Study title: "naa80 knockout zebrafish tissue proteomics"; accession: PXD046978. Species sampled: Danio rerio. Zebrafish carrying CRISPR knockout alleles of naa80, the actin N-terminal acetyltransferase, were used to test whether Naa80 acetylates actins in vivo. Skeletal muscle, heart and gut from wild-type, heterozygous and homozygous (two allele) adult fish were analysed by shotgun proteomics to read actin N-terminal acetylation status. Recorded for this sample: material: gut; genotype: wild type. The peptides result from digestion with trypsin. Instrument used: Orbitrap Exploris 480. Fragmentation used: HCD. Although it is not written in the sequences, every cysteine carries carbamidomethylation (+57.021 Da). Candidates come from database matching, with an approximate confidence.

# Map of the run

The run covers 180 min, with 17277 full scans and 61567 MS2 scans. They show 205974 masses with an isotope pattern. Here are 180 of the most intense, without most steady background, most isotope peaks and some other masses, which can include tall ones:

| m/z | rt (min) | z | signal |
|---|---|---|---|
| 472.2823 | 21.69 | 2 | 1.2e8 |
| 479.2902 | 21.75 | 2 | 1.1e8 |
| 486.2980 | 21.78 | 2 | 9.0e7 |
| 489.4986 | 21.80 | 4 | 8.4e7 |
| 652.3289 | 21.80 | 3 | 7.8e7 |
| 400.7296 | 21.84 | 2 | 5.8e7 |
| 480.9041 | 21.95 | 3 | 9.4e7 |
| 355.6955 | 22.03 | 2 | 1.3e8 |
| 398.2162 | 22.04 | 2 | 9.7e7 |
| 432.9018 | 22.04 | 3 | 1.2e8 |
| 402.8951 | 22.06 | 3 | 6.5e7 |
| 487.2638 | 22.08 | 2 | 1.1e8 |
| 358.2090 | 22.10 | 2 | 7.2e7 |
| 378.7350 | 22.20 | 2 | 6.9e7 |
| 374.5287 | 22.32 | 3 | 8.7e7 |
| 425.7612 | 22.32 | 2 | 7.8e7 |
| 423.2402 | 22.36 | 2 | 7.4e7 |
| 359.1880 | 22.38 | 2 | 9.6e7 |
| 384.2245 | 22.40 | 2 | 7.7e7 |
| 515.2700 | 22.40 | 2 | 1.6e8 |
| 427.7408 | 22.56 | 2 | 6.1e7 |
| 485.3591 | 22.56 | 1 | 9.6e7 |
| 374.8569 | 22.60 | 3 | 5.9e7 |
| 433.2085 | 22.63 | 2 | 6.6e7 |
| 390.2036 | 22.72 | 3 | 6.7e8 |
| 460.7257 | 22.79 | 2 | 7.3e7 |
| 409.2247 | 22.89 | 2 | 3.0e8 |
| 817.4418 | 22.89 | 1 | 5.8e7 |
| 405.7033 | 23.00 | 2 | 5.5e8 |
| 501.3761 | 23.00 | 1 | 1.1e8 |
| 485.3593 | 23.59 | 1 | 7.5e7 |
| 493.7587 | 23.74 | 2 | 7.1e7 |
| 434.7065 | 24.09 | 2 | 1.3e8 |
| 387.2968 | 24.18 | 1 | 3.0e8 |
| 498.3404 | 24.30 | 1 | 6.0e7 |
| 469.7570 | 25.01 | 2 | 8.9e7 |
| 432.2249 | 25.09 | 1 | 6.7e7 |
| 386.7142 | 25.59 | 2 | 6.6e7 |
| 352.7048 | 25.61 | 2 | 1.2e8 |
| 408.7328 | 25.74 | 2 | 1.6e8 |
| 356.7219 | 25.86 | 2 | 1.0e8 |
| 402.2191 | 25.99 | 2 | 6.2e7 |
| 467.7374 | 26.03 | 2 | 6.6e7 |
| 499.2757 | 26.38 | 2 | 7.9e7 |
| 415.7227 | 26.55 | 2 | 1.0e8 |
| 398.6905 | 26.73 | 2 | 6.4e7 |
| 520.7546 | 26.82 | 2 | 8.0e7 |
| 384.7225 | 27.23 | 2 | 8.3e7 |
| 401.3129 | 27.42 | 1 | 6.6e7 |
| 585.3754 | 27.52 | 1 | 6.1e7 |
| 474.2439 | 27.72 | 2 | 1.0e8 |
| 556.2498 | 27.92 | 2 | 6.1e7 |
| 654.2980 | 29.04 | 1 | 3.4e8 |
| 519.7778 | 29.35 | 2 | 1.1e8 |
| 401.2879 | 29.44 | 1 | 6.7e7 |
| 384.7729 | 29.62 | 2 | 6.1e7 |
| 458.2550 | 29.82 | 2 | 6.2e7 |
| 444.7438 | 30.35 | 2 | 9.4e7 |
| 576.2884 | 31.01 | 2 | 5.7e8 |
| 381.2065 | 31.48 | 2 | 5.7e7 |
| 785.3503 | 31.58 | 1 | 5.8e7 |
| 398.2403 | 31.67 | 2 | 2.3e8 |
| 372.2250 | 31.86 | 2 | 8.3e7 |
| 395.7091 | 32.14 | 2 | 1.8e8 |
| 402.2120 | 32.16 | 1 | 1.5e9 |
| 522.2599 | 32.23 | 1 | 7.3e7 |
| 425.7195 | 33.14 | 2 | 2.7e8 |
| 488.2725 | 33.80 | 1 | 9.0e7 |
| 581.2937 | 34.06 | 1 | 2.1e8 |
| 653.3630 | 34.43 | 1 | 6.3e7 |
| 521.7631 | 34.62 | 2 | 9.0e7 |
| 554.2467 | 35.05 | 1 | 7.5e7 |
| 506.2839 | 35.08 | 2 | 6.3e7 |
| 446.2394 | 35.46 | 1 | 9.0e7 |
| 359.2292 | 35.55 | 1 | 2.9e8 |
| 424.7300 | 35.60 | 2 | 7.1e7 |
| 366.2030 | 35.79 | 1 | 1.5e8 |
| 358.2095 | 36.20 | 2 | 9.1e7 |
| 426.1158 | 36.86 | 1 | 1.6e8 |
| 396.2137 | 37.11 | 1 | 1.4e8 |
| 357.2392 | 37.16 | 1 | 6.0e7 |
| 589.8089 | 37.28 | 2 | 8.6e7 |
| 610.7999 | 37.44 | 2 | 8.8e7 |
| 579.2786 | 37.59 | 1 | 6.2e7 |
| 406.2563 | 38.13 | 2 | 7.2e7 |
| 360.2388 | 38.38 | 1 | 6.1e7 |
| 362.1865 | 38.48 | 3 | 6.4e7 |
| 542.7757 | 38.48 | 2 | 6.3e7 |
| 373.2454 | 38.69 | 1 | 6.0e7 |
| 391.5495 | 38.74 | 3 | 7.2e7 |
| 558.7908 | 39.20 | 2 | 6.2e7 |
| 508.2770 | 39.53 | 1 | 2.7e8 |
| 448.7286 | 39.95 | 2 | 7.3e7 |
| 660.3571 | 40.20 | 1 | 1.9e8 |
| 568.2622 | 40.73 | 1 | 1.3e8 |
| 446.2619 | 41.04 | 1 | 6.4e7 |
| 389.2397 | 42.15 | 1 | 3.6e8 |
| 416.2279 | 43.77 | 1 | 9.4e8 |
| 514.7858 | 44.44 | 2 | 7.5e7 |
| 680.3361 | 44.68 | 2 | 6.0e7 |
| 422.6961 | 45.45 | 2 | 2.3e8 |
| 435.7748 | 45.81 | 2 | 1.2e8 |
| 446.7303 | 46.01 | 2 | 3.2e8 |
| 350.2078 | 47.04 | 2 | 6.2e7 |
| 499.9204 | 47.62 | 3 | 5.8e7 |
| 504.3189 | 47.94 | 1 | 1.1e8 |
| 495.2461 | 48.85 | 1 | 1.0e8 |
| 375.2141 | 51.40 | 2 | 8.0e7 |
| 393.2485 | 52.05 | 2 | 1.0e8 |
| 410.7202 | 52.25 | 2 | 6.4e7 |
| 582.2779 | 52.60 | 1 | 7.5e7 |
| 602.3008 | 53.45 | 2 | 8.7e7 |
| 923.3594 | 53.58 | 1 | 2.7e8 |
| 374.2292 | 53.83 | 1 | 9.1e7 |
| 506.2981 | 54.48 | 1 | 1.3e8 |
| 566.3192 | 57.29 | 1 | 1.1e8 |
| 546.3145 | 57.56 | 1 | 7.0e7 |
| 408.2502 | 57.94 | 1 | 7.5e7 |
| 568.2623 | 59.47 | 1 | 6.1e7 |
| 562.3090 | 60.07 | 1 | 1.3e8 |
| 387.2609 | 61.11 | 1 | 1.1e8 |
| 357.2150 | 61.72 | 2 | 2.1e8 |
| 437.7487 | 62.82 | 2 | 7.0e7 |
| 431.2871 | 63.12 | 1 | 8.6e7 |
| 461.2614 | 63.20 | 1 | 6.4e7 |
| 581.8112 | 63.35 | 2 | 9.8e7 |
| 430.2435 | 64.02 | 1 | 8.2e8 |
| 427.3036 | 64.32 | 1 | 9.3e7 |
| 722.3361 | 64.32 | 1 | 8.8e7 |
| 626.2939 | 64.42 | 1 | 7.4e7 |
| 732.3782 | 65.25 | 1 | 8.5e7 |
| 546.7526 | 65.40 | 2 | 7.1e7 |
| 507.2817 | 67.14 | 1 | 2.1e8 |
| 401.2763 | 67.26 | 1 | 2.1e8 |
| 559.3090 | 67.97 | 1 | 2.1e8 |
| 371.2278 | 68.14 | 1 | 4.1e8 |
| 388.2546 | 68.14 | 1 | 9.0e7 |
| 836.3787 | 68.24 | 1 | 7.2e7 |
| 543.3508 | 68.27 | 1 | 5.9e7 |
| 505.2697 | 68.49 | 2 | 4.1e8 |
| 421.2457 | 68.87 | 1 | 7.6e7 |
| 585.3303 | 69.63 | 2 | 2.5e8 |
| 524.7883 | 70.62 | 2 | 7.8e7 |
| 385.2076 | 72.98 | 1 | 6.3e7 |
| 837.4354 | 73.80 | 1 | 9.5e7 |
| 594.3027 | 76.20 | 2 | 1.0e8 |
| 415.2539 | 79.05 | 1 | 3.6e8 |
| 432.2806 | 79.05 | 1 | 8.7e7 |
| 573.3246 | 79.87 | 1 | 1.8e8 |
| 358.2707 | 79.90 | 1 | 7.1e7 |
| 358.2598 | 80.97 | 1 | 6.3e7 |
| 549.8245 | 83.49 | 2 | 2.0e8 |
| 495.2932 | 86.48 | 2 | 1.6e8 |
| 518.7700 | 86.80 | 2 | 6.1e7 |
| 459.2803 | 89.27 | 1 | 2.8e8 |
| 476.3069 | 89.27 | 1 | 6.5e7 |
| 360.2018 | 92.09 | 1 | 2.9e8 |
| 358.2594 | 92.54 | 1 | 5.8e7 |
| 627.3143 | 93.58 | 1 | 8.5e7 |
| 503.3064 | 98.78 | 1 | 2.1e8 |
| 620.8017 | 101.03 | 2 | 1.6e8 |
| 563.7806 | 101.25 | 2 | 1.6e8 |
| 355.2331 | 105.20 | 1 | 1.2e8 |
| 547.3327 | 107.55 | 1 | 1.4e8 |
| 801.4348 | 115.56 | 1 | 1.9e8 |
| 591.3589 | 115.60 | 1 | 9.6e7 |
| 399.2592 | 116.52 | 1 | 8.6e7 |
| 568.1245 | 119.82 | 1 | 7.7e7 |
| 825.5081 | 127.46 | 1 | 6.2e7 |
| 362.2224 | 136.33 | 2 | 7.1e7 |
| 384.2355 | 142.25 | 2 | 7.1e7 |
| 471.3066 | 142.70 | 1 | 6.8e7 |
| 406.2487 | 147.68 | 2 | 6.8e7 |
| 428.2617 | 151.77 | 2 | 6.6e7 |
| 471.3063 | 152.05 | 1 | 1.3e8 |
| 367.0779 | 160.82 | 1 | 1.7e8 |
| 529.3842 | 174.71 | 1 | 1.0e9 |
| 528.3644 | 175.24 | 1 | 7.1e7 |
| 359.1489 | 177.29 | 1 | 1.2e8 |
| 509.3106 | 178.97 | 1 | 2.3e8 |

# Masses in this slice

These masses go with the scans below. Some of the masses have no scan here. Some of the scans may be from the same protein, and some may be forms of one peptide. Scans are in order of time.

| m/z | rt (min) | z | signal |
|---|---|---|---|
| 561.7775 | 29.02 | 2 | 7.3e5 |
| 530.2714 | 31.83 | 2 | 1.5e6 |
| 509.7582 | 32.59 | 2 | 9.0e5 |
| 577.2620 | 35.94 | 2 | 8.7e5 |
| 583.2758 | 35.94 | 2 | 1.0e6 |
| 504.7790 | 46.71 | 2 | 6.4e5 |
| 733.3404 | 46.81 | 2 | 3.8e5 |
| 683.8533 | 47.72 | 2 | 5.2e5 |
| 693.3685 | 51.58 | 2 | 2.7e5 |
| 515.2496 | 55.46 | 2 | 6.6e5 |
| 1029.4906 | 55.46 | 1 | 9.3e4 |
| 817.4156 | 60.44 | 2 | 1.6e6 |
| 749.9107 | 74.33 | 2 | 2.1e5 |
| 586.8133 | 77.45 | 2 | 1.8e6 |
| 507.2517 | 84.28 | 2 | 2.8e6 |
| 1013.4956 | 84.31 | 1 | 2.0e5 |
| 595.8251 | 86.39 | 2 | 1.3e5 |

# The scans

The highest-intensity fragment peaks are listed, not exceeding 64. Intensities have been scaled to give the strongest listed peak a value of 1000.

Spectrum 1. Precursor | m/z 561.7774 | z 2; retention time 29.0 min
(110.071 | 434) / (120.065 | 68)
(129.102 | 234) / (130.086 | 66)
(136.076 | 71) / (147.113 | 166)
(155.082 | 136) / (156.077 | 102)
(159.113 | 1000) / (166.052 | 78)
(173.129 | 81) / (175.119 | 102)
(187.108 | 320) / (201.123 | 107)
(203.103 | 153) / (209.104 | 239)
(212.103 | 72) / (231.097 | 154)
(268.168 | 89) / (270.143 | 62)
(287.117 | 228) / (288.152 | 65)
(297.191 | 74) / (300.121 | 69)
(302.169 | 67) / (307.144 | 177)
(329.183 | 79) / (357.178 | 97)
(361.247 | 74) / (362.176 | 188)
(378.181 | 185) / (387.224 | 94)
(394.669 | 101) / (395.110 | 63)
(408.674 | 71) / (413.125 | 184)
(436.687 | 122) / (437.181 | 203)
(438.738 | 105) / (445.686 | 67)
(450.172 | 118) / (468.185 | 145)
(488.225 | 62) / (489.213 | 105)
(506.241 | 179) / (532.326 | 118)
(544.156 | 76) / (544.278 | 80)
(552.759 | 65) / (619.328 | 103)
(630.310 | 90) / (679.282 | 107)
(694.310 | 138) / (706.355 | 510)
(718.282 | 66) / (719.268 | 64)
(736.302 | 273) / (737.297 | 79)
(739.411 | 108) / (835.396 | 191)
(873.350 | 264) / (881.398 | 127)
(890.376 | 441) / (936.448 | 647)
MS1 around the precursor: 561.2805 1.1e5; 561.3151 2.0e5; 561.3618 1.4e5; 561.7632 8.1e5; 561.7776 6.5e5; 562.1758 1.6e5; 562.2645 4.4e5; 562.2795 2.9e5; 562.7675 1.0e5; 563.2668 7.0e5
Annotation: 159.11 is a2, 936.45 is y8, 706.36 is y6, 187.11 is b2, 129.10 is y1-H2O, 835.40 is y7, 378.18 is y3, 506.24 is y4, 307.14 is y2, 147.11 is y1, 489.21 is y4-NH3, 619.33 is y5, 329.18 is internal SIQ, 130.09 is y1-NH3, 288.15 is b3, 270.14 is b3-H2O
Call: SVTESIQACK
Confidence: toss-up
Close rivals: SVTESLQACK (toss-up)
Mass alone cannot separate the I and L versions.

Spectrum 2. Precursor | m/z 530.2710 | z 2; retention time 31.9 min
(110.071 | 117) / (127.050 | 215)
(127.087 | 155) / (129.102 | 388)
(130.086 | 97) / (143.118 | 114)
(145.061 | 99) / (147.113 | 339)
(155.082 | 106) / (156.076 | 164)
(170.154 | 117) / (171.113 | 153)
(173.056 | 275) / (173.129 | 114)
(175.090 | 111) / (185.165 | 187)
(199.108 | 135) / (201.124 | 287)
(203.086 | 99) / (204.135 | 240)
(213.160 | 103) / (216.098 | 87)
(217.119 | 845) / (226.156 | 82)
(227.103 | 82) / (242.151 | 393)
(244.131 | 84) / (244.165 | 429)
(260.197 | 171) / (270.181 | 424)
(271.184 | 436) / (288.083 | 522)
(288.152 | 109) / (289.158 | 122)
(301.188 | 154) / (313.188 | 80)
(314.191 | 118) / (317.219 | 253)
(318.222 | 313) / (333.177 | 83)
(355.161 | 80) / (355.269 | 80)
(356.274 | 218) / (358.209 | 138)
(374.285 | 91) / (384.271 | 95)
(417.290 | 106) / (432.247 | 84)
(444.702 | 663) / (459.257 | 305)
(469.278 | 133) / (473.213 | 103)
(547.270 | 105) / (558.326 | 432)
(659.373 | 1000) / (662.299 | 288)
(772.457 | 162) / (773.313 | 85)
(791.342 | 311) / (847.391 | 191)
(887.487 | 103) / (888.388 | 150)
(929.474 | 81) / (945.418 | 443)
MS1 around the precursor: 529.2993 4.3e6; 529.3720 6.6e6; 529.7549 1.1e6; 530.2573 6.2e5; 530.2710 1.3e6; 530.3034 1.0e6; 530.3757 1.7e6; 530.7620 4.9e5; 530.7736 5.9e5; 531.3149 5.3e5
Annotation: 659.37 is y6, 288.08 is b3, 558.33 is y5, 244.17 is y2, 129.10 is y1-H2O, 147.11 is y1, 459.26 is y4, 173.06 is b2, 772.46 is y7, 358.21 is y3, 887.49 is y8, 145.06 is a2, 130.09 is y1-NH3, 226.16 is y2-H2O
Call: GDDLTVTNPK
Confidence: near certain

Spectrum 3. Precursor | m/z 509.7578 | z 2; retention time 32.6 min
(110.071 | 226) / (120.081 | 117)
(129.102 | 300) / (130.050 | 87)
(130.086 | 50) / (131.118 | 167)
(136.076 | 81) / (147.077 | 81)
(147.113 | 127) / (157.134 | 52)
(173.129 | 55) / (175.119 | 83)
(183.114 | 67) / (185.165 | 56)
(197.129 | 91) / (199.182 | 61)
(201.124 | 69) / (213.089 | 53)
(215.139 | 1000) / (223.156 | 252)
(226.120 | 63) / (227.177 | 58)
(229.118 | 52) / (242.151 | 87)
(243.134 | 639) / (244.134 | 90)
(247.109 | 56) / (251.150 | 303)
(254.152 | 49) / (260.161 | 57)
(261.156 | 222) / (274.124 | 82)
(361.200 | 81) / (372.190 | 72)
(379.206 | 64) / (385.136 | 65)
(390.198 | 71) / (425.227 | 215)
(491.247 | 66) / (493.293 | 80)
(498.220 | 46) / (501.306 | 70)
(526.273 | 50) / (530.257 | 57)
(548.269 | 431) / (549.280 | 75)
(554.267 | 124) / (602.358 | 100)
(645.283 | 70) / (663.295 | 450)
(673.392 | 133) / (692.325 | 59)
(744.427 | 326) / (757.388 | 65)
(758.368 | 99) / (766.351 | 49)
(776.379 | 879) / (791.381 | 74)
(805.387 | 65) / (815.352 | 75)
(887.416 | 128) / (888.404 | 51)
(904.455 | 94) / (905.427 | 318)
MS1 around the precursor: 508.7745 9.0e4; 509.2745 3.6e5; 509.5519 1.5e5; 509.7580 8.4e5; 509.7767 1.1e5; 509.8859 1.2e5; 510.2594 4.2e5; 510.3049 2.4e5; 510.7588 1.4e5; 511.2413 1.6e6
Annotation: 215.14 is a2, 776.38 is y7, 243.13 is b2, 663.30 is y6, 548.27 is y5, 905.43 is y8, 129.10 is y1-H2O, 261.16 is y2, 887.42 is y8-H2O, 147.11 is y1, 372.19 is y3-H2O, 390.20 is y3, 645.28 is y6-H2O, 201.12 is internal LD-CO, 491.25 is y4, 530.26 is y5-H2O, 229.12 is internal LD, 888.40 is y8-NH3, 130.09 is y1-NH3
Call: LELDGTENK
Confidence: near certain

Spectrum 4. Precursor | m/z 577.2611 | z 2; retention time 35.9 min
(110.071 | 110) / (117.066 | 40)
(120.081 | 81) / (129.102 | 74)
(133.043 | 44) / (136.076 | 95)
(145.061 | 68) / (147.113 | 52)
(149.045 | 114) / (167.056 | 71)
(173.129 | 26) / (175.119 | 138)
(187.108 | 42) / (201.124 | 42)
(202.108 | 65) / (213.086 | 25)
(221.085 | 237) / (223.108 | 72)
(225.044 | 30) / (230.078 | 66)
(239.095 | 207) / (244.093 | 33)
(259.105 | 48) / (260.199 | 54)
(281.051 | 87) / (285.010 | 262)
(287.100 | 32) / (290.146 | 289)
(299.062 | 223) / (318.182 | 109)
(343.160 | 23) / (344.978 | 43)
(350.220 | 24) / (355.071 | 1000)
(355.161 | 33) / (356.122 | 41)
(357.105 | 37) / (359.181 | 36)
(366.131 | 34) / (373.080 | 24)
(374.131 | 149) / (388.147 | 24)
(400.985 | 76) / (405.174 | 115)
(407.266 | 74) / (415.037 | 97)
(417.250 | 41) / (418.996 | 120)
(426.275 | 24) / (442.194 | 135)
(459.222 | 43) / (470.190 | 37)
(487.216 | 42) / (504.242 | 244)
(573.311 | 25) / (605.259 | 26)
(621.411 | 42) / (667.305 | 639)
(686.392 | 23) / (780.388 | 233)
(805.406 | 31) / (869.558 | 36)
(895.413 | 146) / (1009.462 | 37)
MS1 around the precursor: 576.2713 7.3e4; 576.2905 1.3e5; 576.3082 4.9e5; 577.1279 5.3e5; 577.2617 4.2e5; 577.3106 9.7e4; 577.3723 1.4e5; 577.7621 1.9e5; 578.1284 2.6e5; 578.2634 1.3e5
Annotation: 667.31 is y5, 290.15 is y2, 504.24 is y4, 780.39 is y6, 374.13 is b4, 895.41 is y7, 175.12 is y1, 405.17 is y3, 136.08 is Imm-Y, 145.06 is b2, 259.11 is b3, 459.22 is a5, 487.22 is b5, 356.12 is b4-H2O, 117.07 is a2, 470.19 is b5-NH3, 1009.46 is y8, 357.11 is b4-NH3, 287.10 is internal GND, 388.15 is y3-NH3, 343.16 is internal NDL
Call: SGNDLYVDDR
Confidence: near certain

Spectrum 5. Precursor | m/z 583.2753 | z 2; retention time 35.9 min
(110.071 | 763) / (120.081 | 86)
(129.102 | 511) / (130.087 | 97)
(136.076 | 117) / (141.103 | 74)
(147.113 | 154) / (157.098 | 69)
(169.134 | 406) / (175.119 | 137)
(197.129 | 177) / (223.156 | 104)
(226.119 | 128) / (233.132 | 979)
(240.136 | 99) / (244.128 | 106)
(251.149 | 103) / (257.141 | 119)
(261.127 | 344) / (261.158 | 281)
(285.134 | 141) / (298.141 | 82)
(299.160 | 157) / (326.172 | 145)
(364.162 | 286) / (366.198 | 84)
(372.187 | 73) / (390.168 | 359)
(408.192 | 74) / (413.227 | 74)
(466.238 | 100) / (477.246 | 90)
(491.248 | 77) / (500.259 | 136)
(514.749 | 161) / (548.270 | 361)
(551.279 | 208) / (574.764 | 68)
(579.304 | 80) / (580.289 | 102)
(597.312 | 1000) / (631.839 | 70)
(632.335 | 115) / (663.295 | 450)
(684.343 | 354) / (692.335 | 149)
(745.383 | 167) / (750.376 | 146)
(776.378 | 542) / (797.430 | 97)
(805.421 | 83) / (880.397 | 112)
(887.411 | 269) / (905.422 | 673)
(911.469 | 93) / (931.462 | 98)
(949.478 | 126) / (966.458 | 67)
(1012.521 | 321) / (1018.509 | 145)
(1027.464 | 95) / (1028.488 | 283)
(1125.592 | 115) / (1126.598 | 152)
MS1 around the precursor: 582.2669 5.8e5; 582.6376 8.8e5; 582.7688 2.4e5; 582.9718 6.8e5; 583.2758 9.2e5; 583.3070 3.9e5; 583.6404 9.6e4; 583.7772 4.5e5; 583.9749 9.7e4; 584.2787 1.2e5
Compared with scan 3, this peptide measures about 147.04 Da heavier. Recurring here: that scan's y1, y2, y4, y5, y6, y7 and y8. Shifted by that mass: scan 3's b2 to 390.17 (b3 here).
Annotation: 233.13 is a2, 905.42 is y8, 776.38 is y7, 129.10 is y1-H2O, 663.30 is y6, 548.27 is y5, 390.17 is b3, 261.13 is b2, 261.16 is y2, 887.41 is y8-H2O, 551.28 is precursor-CH4SO++, 197.13 is b2-CH4SO, 147.11 is y1, 326.17 is b3-CH4SO, 1018.51 is y9, 244.13 is y2-NH3, 130.09 is y1-NH3, 491.25 is y4, 372.19 is y3-H2O, 574.76 is precursor-NH3++
Call: M(ox)LELDGTENK
Confidence: near certain

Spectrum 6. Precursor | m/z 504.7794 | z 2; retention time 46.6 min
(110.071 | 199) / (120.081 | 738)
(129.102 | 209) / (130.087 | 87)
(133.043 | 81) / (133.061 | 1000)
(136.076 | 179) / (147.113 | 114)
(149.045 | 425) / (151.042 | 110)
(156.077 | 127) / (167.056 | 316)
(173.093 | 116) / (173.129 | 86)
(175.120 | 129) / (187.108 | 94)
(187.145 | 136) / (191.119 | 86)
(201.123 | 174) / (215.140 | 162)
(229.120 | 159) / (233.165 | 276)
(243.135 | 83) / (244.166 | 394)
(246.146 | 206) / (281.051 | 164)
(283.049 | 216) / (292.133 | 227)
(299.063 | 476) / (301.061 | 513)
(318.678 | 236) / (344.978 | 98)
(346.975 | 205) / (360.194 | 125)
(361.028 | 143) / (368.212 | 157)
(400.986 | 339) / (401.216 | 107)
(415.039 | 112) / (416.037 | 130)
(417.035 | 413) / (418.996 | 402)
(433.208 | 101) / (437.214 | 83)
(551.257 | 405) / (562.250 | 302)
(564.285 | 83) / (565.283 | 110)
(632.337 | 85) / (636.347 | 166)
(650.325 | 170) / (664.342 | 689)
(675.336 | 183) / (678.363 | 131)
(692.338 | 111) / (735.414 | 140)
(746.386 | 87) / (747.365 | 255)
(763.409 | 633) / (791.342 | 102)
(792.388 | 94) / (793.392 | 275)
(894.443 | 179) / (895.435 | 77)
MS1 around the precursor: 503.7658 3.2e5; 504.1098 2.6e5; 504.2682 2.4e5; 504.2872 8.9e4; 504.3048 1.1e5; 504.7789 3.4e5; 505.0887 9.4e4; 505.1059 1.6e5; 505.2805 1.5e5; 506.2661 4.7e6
Annotation: 133.06 is y1, 664.34 is b6, 763.41 is b7, 551.26 is b5, 246.15 is y2, 110.07 is Imm-H, 636.35 is a6, 229.12 is y2-NH3, 735.41 is a7, 746.39 is b7-NH3, 437.21 is b4
Call: LGEHNIVIN
Confidence: near certain

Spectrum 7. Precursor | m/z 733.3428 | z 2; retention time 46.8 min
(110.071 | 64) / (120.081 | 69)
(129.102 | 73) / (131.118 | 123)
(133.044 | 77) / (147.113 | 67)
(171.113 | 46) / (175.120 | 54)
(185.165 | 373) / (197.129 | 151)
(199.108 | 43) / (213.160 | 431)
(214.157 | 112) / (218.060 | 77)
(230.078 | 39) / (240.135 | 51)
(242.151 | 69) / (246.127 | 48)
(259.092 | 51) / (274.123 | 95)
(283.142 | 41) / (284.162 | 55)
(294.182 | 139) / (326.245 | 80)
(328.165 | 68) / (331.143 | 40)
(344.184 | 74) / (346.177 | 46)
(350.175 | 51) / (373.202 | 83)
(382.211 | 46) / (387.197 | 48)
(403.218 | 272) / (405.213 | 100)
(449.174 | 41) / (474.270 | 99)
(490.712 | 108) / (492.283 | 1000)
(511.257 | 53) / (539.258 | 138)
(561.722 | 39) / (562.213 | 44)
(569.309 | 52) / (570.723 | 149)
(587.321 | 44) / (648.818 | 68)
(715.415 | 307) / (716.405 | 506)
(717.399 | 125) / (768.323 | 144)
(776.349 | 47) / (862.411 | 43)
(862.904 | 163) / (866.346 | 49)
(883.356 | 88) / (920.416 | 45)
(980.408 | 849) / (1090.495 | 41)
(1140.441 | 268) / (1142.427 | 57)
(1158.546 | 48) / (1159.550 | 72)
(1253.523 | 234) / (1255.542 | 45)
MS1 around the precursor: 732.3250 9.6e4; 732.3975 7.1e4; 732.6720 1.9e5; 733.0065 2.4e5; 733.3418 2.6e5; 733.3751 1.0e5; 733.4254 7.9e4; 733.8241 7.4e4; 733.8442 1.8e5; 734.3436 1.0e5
Annotation: 980.41 is y8, 213.16 is b2, 185.17 is a2, 1140.44 is y9, 1253.52 is y10, 570.72 is y9++, 768.32 is y6, 539.26 is y4, 490.71 is y8++, 883.36 is y7, 326.25 is b3, 133.04 is Imm-C(cam), 175.12 is y1, 562.21 is y9-NH3++, 1090.50 is b9, 561.72 is y9-H2O++
Call: VIICPDNDYNSR
Confidence: near certain

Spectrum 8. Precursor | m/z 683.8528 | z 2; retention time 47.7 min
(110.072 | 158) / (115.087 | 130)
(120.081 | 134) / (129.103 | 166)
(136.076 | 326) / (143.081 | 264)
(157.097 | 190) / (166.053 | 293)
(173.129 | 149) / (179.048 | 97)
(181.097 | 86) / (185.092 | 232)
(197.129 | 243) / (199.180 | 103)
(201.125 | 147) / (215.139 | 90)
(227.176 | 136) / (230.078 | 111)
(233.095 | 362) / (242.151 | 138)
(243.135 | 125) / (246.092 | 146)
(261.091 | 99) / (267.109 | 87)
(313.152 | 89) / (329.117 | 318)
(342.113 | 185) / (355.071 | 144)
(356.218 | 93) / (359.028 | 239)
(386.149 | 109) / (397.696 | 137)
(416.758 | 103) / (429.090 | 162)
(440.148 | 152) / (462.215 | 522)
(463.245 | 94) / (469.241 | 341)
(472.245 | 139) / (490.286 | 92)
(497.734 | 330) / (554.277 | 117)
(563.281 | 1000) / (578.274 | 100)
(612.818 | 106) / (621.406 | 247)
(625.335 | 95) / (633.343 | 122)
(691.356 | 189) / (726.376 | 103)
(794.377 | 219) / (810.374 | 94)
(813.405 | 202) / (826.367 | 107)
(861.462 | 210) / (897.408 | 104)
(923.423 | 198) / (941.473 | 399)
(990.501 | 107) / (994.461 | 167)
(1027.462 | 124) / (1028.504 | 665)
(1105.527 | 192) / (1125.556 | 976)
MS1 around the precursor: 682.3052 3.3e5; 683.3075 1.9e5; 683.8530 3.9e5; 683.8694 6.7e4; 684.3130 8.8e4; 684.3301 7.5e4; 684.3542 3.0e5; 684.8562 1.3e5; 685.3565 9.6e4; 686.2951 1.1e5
Annotation: 563.28 is y12++, 1125.56 is y12, 1028.50 is y11, 941.47 is y10, 469.24 is y4, 143.08 is b2, 813.41 is y8, 110.07 is Imm-H, 242.15 is b3, 115.09 is a2, 554.28 is y12-H2O++, 612.82 is y13++, 726.38 is y7, 625.34 is y6, 313.15 is internal PSGA
Call: AAVPSGASTGVHEAL
Confidence: near certain

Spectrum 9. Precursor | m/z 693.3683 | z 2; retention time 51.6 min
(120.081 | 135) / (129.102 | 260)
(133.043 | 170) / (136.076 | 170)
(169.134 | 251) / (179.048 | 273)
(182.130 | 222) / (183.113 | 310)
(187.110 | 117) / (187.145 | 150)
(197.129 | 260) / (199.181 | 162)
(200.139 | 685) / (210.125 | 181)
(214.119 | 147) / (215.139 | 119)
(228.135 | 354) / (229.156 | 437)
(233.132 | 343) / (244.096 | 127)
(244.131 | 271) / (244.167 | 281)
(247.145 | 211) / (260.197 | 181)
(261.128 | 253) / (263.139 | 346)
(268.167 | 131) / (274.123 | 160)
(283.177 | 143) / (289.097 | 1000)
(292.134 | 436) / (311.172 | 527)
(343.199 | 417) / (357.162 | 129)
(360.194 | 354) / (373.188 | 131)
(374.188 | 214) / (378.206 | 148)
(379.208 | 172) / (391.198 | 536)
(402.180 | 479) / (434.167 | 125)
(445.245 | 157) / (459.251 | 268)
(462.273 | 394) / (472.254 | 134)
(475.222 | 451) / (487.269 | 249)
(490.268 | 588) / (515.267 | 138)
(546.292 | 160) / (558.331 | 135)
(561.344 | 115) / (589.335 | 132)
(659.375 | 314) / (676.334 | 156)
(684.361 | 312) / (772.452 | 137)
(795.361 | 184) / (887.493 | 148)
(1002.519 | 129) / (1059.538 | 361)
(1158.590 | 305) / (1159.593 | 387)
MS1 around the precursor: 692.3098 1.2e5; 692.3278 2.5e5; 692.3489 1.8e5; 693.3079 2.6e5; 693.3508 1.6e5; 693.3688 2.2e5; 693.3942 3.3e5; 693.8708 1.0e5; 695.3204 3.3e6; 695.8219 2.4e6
Compared with scan 2, the neutral mass is about 326.19 Da heavier. The peaks in common include that scan's y2, y4, y5, y6, y7 and y8.
Annotation: 200.14 is a2, 1159.59 is y11 M+1, 1059.54 is y10, 228.14 is b2, 659.38 is y6, 684.36 is precursor-H2O++, 1158.59 is y11, 244.17 is y2, 459.25 is y4, 129.10 is y1-H2O, 210.13 is b2-H2O, 887.49 is y8, 772.45 is y7, 558.33 is y5, 1002.52 is y9
Call: QVVGDDLTVTNPK
Confidence: near certain

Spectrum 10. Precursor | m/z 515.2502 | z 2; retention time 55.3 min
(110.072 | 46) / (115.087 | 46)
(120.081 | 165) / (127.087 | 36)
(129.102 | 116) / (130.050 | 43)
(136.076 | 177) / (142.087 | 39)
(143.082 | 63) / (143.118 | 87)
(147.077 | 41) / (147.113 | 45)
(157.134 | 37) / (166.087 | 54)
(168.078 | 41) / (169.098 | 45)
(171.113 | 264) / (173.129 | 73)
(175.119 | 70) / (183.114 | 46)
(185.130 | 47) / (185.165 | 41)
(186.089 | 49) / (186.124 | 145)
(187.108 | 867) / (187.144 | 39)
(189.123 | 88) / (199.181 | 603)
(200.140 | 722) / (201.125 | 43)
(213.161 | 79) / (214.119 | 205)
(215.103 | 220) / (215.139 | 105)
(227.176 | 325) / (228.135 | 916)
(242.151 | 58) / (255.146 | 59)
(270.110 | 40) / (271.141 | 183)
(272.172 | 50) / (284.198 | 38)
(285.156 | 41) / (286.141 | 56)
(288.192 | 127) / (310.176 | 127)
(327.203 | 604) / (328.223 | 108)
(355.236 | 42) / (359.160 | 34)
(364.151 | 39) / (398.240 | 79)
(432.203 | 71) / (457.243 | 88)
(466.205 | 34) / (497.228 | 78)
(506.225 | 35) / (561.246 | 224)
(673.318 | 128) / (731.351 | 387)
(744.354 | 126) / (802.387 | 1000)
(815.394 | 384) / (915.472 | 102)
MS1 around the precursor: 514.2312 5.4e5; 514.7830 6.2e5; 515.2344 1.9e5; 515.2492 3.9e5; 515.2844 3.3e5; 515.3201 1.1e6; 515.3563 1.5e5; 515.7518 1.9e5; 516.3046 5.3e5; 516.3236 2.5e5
Annotation: 187.11 is a2, 815.39 is y7, 215.10 is b2, 136.08 is Imm-Y, 120.08 is Imm-F, 673.32 is y5, 310.18 is y2, 744.35 is y6, 129.10 is y1-H2O, 457.24 is y3, 242.15 is internal VAA, 286.14 is b3, 147.11 is y1, 364.15 is internal SEF
Call: DVAASEFYK
Confidence: very likely

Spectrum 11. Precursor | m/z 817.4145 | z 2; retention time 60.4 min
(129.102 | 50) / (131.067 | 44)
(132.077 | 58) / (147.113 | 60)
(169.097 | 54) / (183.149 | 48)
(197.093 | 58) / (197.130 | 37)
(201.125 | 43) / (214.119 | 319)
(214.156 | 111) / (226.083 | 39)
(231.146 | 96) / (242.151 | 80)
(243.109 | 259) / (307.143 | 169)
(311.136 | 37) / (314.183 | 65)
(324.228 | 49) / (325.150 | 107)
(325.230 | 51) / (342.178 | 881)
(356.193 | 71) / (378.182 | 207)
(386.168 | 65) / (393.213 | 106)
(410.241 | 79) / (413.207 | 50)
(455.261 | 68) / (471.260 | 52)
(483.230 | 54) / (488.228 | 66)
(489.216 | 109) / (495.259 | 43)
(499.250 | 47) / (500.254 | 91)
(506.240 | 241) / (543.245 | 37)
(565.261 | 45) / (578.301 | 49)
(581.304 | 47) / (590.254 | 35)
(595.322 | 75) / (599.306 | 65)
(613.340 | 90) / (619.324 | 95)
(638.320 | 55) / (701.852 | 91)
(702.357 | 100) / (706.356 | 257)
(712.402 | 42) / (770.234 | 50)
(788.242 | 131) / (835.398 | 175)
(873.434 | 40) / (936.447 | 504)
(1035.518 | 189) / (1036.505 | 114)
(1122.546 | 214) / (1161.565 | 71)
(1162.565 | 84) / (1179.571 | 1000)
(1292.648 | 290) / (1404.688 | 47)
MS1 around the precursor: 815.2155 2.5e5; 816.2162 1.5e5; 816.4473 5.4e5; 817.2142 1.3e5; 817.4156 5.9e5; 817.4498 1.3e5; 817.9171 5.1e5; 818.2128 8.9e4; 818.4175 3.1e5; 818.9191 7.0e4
Annotation: 1179.57 is y11, 342.18 is b3, 936.45 is y8, 214.12 is b2, 1292.65 is y12, 243.11 is internal NQ, 706.36 is y6, 506.24 is y4, 1122.55 is y10, 378.18 is y3, 1035.52 is y9, 835.40 is y7, 307.14 is y2, 214.16 is internal QI-CO, 489.22 is y4-NH3, 325.15 is b3-NH3, 702.36 is y13-H2O++ M+1, 619.32 is y5, 701.85 is y13-H2O++, 1162.57 is y11-H2O M+1, 242.15 is internal QI, 356.19 is internal NQI, 1161.57 is y11-H2O, 455.26 is b4, 488.23 is y4-H2O, 314.18 is a3, 147.11 is y1, 197.09 is b2-NH3, 638.32 is y12-NH3++, 129.10 is y1-H2O, 581.30 is b6-H2O, 495.26 is b5-NH3, 201.13 is internal VT
Call: VNQIGSVTESIQACK
Confidence: very likely

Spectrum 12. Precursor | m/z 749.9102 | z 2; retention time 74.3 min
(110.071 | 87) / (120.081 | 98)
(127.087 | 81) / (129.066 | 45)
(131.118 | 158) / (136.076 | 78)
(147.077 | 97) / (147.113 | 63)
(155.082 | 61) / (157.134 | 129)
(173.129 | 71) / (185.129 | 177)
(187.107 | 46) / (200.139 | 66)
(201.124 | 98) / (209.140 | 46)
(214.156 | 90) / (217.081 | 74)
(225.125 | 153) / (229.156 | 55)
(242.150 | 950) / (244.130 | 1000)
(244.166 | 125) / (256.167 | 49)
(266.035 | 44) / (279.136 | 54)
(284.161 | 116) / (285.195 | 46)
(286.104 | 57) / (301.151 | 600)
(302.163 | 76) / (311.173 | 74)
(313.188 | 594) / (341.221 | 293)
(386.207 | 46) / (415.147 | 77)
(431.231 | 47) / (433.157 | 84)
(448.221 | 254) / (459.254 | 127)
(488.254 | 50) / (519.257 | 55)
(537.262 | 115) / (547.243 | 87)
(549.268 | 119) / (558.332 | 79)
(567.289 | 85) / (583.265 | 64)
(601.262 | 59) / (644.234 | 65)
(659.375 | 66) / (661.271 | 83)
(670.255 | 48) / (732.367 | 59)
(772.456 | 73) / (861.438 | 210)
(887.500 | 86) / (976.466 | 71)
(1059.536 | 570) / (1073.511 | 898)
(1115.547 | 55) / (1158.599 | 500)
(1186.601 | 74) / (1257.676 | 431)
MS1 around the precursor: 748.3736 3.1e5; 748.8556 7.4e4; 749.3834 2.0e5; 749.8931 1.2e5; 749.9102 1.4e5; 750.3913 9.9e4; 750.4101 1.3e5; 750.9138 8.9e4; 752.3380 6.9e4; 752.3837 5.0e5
Against scan 9, the neutral mass is about 113.08 Da heavier. The peaks in common include scan 9's y2, y4, y5, y6, y7, y8, y10 and y11. Shifted by that mass: scan 9's b2 to 341.22 (b3 here).
Annotation: 242.15 is b2, 1059.54 is y10, 1158.60 is y11, 1257.68 is y12, 341.22 is b3, 225.13 is b2-NH3, 459.25 is y4, 244.17 is y2, 214.16 is a2, 887.50 is y8, 558.33 is y5, 772.46 is y7, 659.38 is y6, 147.11 is y1, 256.17 is internal VVG
Call: IQVVGDDLTVTNPK
Confidence: near certain

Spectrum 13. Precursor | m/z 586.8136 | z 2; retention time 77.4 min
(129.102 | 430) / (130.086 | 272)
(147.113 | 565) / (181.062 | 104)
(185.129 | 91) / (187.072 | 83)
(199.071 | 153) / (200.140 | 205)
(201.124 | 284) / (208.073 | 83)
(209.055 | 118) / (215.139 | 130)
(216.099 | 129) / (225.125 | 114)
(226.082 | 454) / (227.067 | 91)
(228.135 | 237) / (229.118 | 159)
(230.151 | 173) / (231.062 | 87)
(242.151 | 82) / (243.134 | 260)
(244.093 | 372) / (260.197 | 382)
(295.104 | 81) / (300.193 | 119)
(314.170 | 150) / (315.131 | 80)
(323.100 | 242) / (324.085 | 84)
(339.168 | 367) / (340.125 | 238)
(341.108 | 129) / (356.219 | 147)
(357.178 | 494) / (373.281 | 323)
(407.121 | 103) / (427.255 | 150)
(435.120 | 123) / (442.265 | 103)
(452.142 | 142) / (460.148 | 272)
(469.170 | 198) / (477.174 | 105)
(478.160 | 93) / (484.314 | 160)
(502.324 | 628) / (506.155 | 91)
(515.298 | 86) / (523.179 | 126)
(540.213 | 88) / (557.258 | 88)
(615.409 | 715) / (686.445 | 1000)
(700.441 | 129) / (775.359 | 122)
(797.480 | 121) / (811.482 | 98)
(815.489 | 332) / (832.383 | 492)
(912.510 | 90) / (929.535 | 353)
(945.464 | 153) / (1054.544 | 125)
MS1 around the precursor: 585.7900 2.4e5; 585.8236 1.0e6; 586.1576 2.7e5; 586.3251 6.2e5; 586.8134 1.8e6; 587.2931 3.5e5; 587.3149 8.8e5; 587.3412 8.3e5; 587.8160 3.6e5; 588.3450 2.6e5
Annotation: 686.45 is y6, 615.41 is y5, 502.32 is y4, 147.11 is y1, 226.08 is b2-H2O, 129.10 is y1-H2O, 260.20 is y2, 244.09 is b2, 929.54 is y8, 815.49 is y7, 373.28 is y3, 130.09 is y1-NH3, 243.13 is internal LE, 340.13 is b3-H2O, 469.17 is b4-H2O, 484.31 is y4-H2O, 314.17 is internal EAL, 427.26 is internal ALEL, 356.22 is internal LEL, 215.14 is internal LE-CO, 341.11 is b3-NH3, 216.10 is a2, 797.48 is y7-H2O, 225.13 is internal LE-H2O, 185.13 is internal AL, 227.07 is b2-NH3, 912.51 is y8-NH3, 315.13 is internal NEA
Call: ENNEALELLK
Confidence: near certain

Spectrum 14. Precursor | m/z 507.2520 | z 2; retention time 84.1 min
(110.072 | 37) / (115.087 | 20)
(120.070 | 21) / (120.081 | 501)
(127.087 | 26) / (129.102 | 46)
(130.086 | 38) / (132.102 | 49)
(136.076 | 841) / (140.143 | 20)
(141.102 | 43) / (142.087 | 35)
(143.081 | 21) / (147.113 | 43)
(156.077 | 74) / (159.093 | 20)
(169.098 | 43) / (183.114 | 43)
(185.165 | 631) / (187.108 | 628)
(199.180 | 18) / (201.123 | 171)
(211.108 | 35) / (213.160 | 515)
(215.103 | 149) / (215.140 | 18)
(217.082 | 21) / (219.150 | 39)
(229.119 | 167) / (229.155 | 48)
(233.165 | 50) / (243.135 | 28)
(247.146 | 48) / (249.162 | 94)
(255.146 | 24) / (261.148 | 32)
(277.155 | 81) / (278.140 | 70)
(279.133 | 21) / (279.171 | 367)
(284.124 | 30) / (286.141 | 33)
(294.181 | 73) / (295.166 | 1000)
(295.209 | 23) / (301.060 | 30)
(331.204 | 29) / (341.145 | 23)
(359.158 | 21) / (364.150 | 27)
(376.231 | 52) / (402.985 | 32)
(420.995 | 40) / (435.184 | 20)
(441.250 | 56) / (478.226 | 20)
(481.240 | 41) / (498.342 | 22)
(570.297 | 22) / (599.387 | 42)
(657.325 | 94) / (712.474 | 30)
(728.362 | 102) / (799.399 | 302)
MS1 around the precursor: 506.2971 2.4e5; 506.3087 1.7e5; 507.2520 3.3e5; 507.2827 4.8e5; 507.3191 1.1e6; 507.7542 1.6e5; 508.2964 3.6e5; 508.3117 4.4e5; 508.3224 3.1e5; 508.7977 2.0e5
Annotation: 187.11 is a2, 120.08 is Imm-F, 799.40 is y7, 215.10 is b2, 728.36 is y6, 657.33 is y5, 277.16 is y2-NH3, 294.18 is y2, 441.25 is y3, 129.10 is y1-H2O, 147.11 is y1, 130.09 is y1-NH3, 286.14 is b3, 364.15 is internal SEF, 570.30 is y4, 359.16 is internal AASE, 435.18 is internal ASEF
Call: DVAASEFFK
Confidence: near certain

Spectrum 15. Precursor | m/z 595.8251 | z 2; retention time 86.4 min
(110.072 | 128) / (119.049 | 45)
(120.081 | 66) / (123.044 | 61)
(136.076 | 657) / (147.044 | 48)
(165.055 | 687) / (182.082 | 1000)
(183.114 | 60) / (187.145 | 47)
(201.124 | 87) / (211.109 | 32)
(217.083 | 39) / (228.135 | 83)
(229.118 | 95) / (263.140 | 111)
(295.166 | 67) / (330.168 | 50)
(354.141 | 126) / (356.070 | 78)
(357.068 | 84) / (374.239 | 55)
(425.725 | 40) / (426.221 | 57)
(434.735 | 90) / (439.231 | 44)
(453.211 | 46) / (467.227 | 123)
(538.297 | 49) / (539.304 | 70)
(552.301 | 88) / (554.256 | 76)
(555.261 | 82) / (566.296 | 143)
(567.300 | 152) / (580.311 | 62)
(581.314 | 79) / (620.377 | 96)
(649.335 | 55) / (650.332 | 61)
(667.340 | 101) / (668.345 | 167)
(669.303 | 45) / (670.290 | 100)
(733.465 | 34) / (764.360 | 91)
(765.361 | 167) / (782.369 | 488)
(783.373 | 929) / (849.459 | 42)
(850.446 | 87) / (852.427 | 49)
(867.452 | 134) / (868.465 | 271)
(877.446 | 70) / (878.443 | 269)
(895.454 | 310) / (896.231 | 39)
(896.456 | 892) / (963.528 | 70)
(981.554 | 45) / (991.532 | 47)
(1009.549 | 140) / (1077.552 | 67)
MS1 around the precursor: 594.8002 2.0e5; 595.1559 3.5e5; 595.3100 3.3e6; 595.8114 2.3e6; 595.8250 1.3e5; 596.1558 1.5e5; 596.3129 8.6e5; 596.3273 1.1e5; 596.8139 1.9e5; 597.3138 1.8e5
Annotation: 620.38 is y5, 228.14 is b2, 554.26 is b5-NH3, 963.53 is y8, 1077.55 is y9, 120.08 is Imm-F, 374.24 is y3, 733.47 is y6, 211.11 is b2-NH3
Call: LNDDLFVQVK
Confidence: toss-up

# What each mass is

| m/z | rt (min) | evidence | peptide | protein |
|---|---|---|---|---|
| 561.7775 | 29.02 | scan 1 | SVTESIQACK (I or L uncertain) | eno3 |
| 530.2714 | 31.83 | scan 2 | GDDLTVTNPK | eno3 |
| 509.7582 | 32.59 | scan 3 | LELDGTENK | eno3 |
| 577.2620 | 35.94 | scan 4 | SGNDLYVDDR | cuzd1.2 |
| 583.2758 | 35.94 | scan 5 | M(ox)LELDGTENK | eno3 |
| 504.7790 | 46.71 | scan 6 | LGEHNIVIN | prss59.2 |
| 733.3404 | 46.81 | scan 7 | VIICPDNDYNSR | cuzd1.2 |
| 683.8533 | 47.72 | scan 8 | AAVPSGASTGVHEAL | eno3 |
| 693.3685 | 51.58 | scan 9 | QVVGDDLTVTNPK | eno3 |
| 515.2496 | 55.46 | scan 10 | DVAASEFYK | a variant or close relative of eno3 |
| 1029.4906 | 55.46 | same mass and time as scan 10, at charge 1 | DVAASEFYK | a variant or close relative of eno3 |
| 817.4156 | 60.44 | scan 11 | VNQIGSVTESIQACK | eno3 |
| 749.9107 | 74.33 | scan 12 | IQVVGDDLTVTNPK | eno3 |
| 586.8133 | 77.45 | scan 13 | ENNEALELLK | eno3 |
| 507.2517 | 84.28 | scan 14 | DVAASEFFK | eno3 |
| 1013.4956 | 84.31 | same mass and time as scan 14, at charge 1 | DVAASEFFK | eno3 |
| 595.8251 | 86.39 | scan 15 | LNDDLFVQVK (uncertain) | cuzd1.2, if the peptide is right |

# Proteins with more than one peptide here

- Scans 1, 2, 3, 5, 8, 9, 10, 11, 12, 13 and 14: 11 peptides of Beta-enolase isoform X1 (eno3, A0AC58IJ50) or of its close relatives.
- Scans 4 and 7: 2 peptides of CUB and zona pellucida-like domains 1, tandem duplicate 2 (cuzd1.2, A0A8M9Q6G7). These scans cover residues 470-479 and 675-686 of its 718 residues. Scan 15 may belong here too.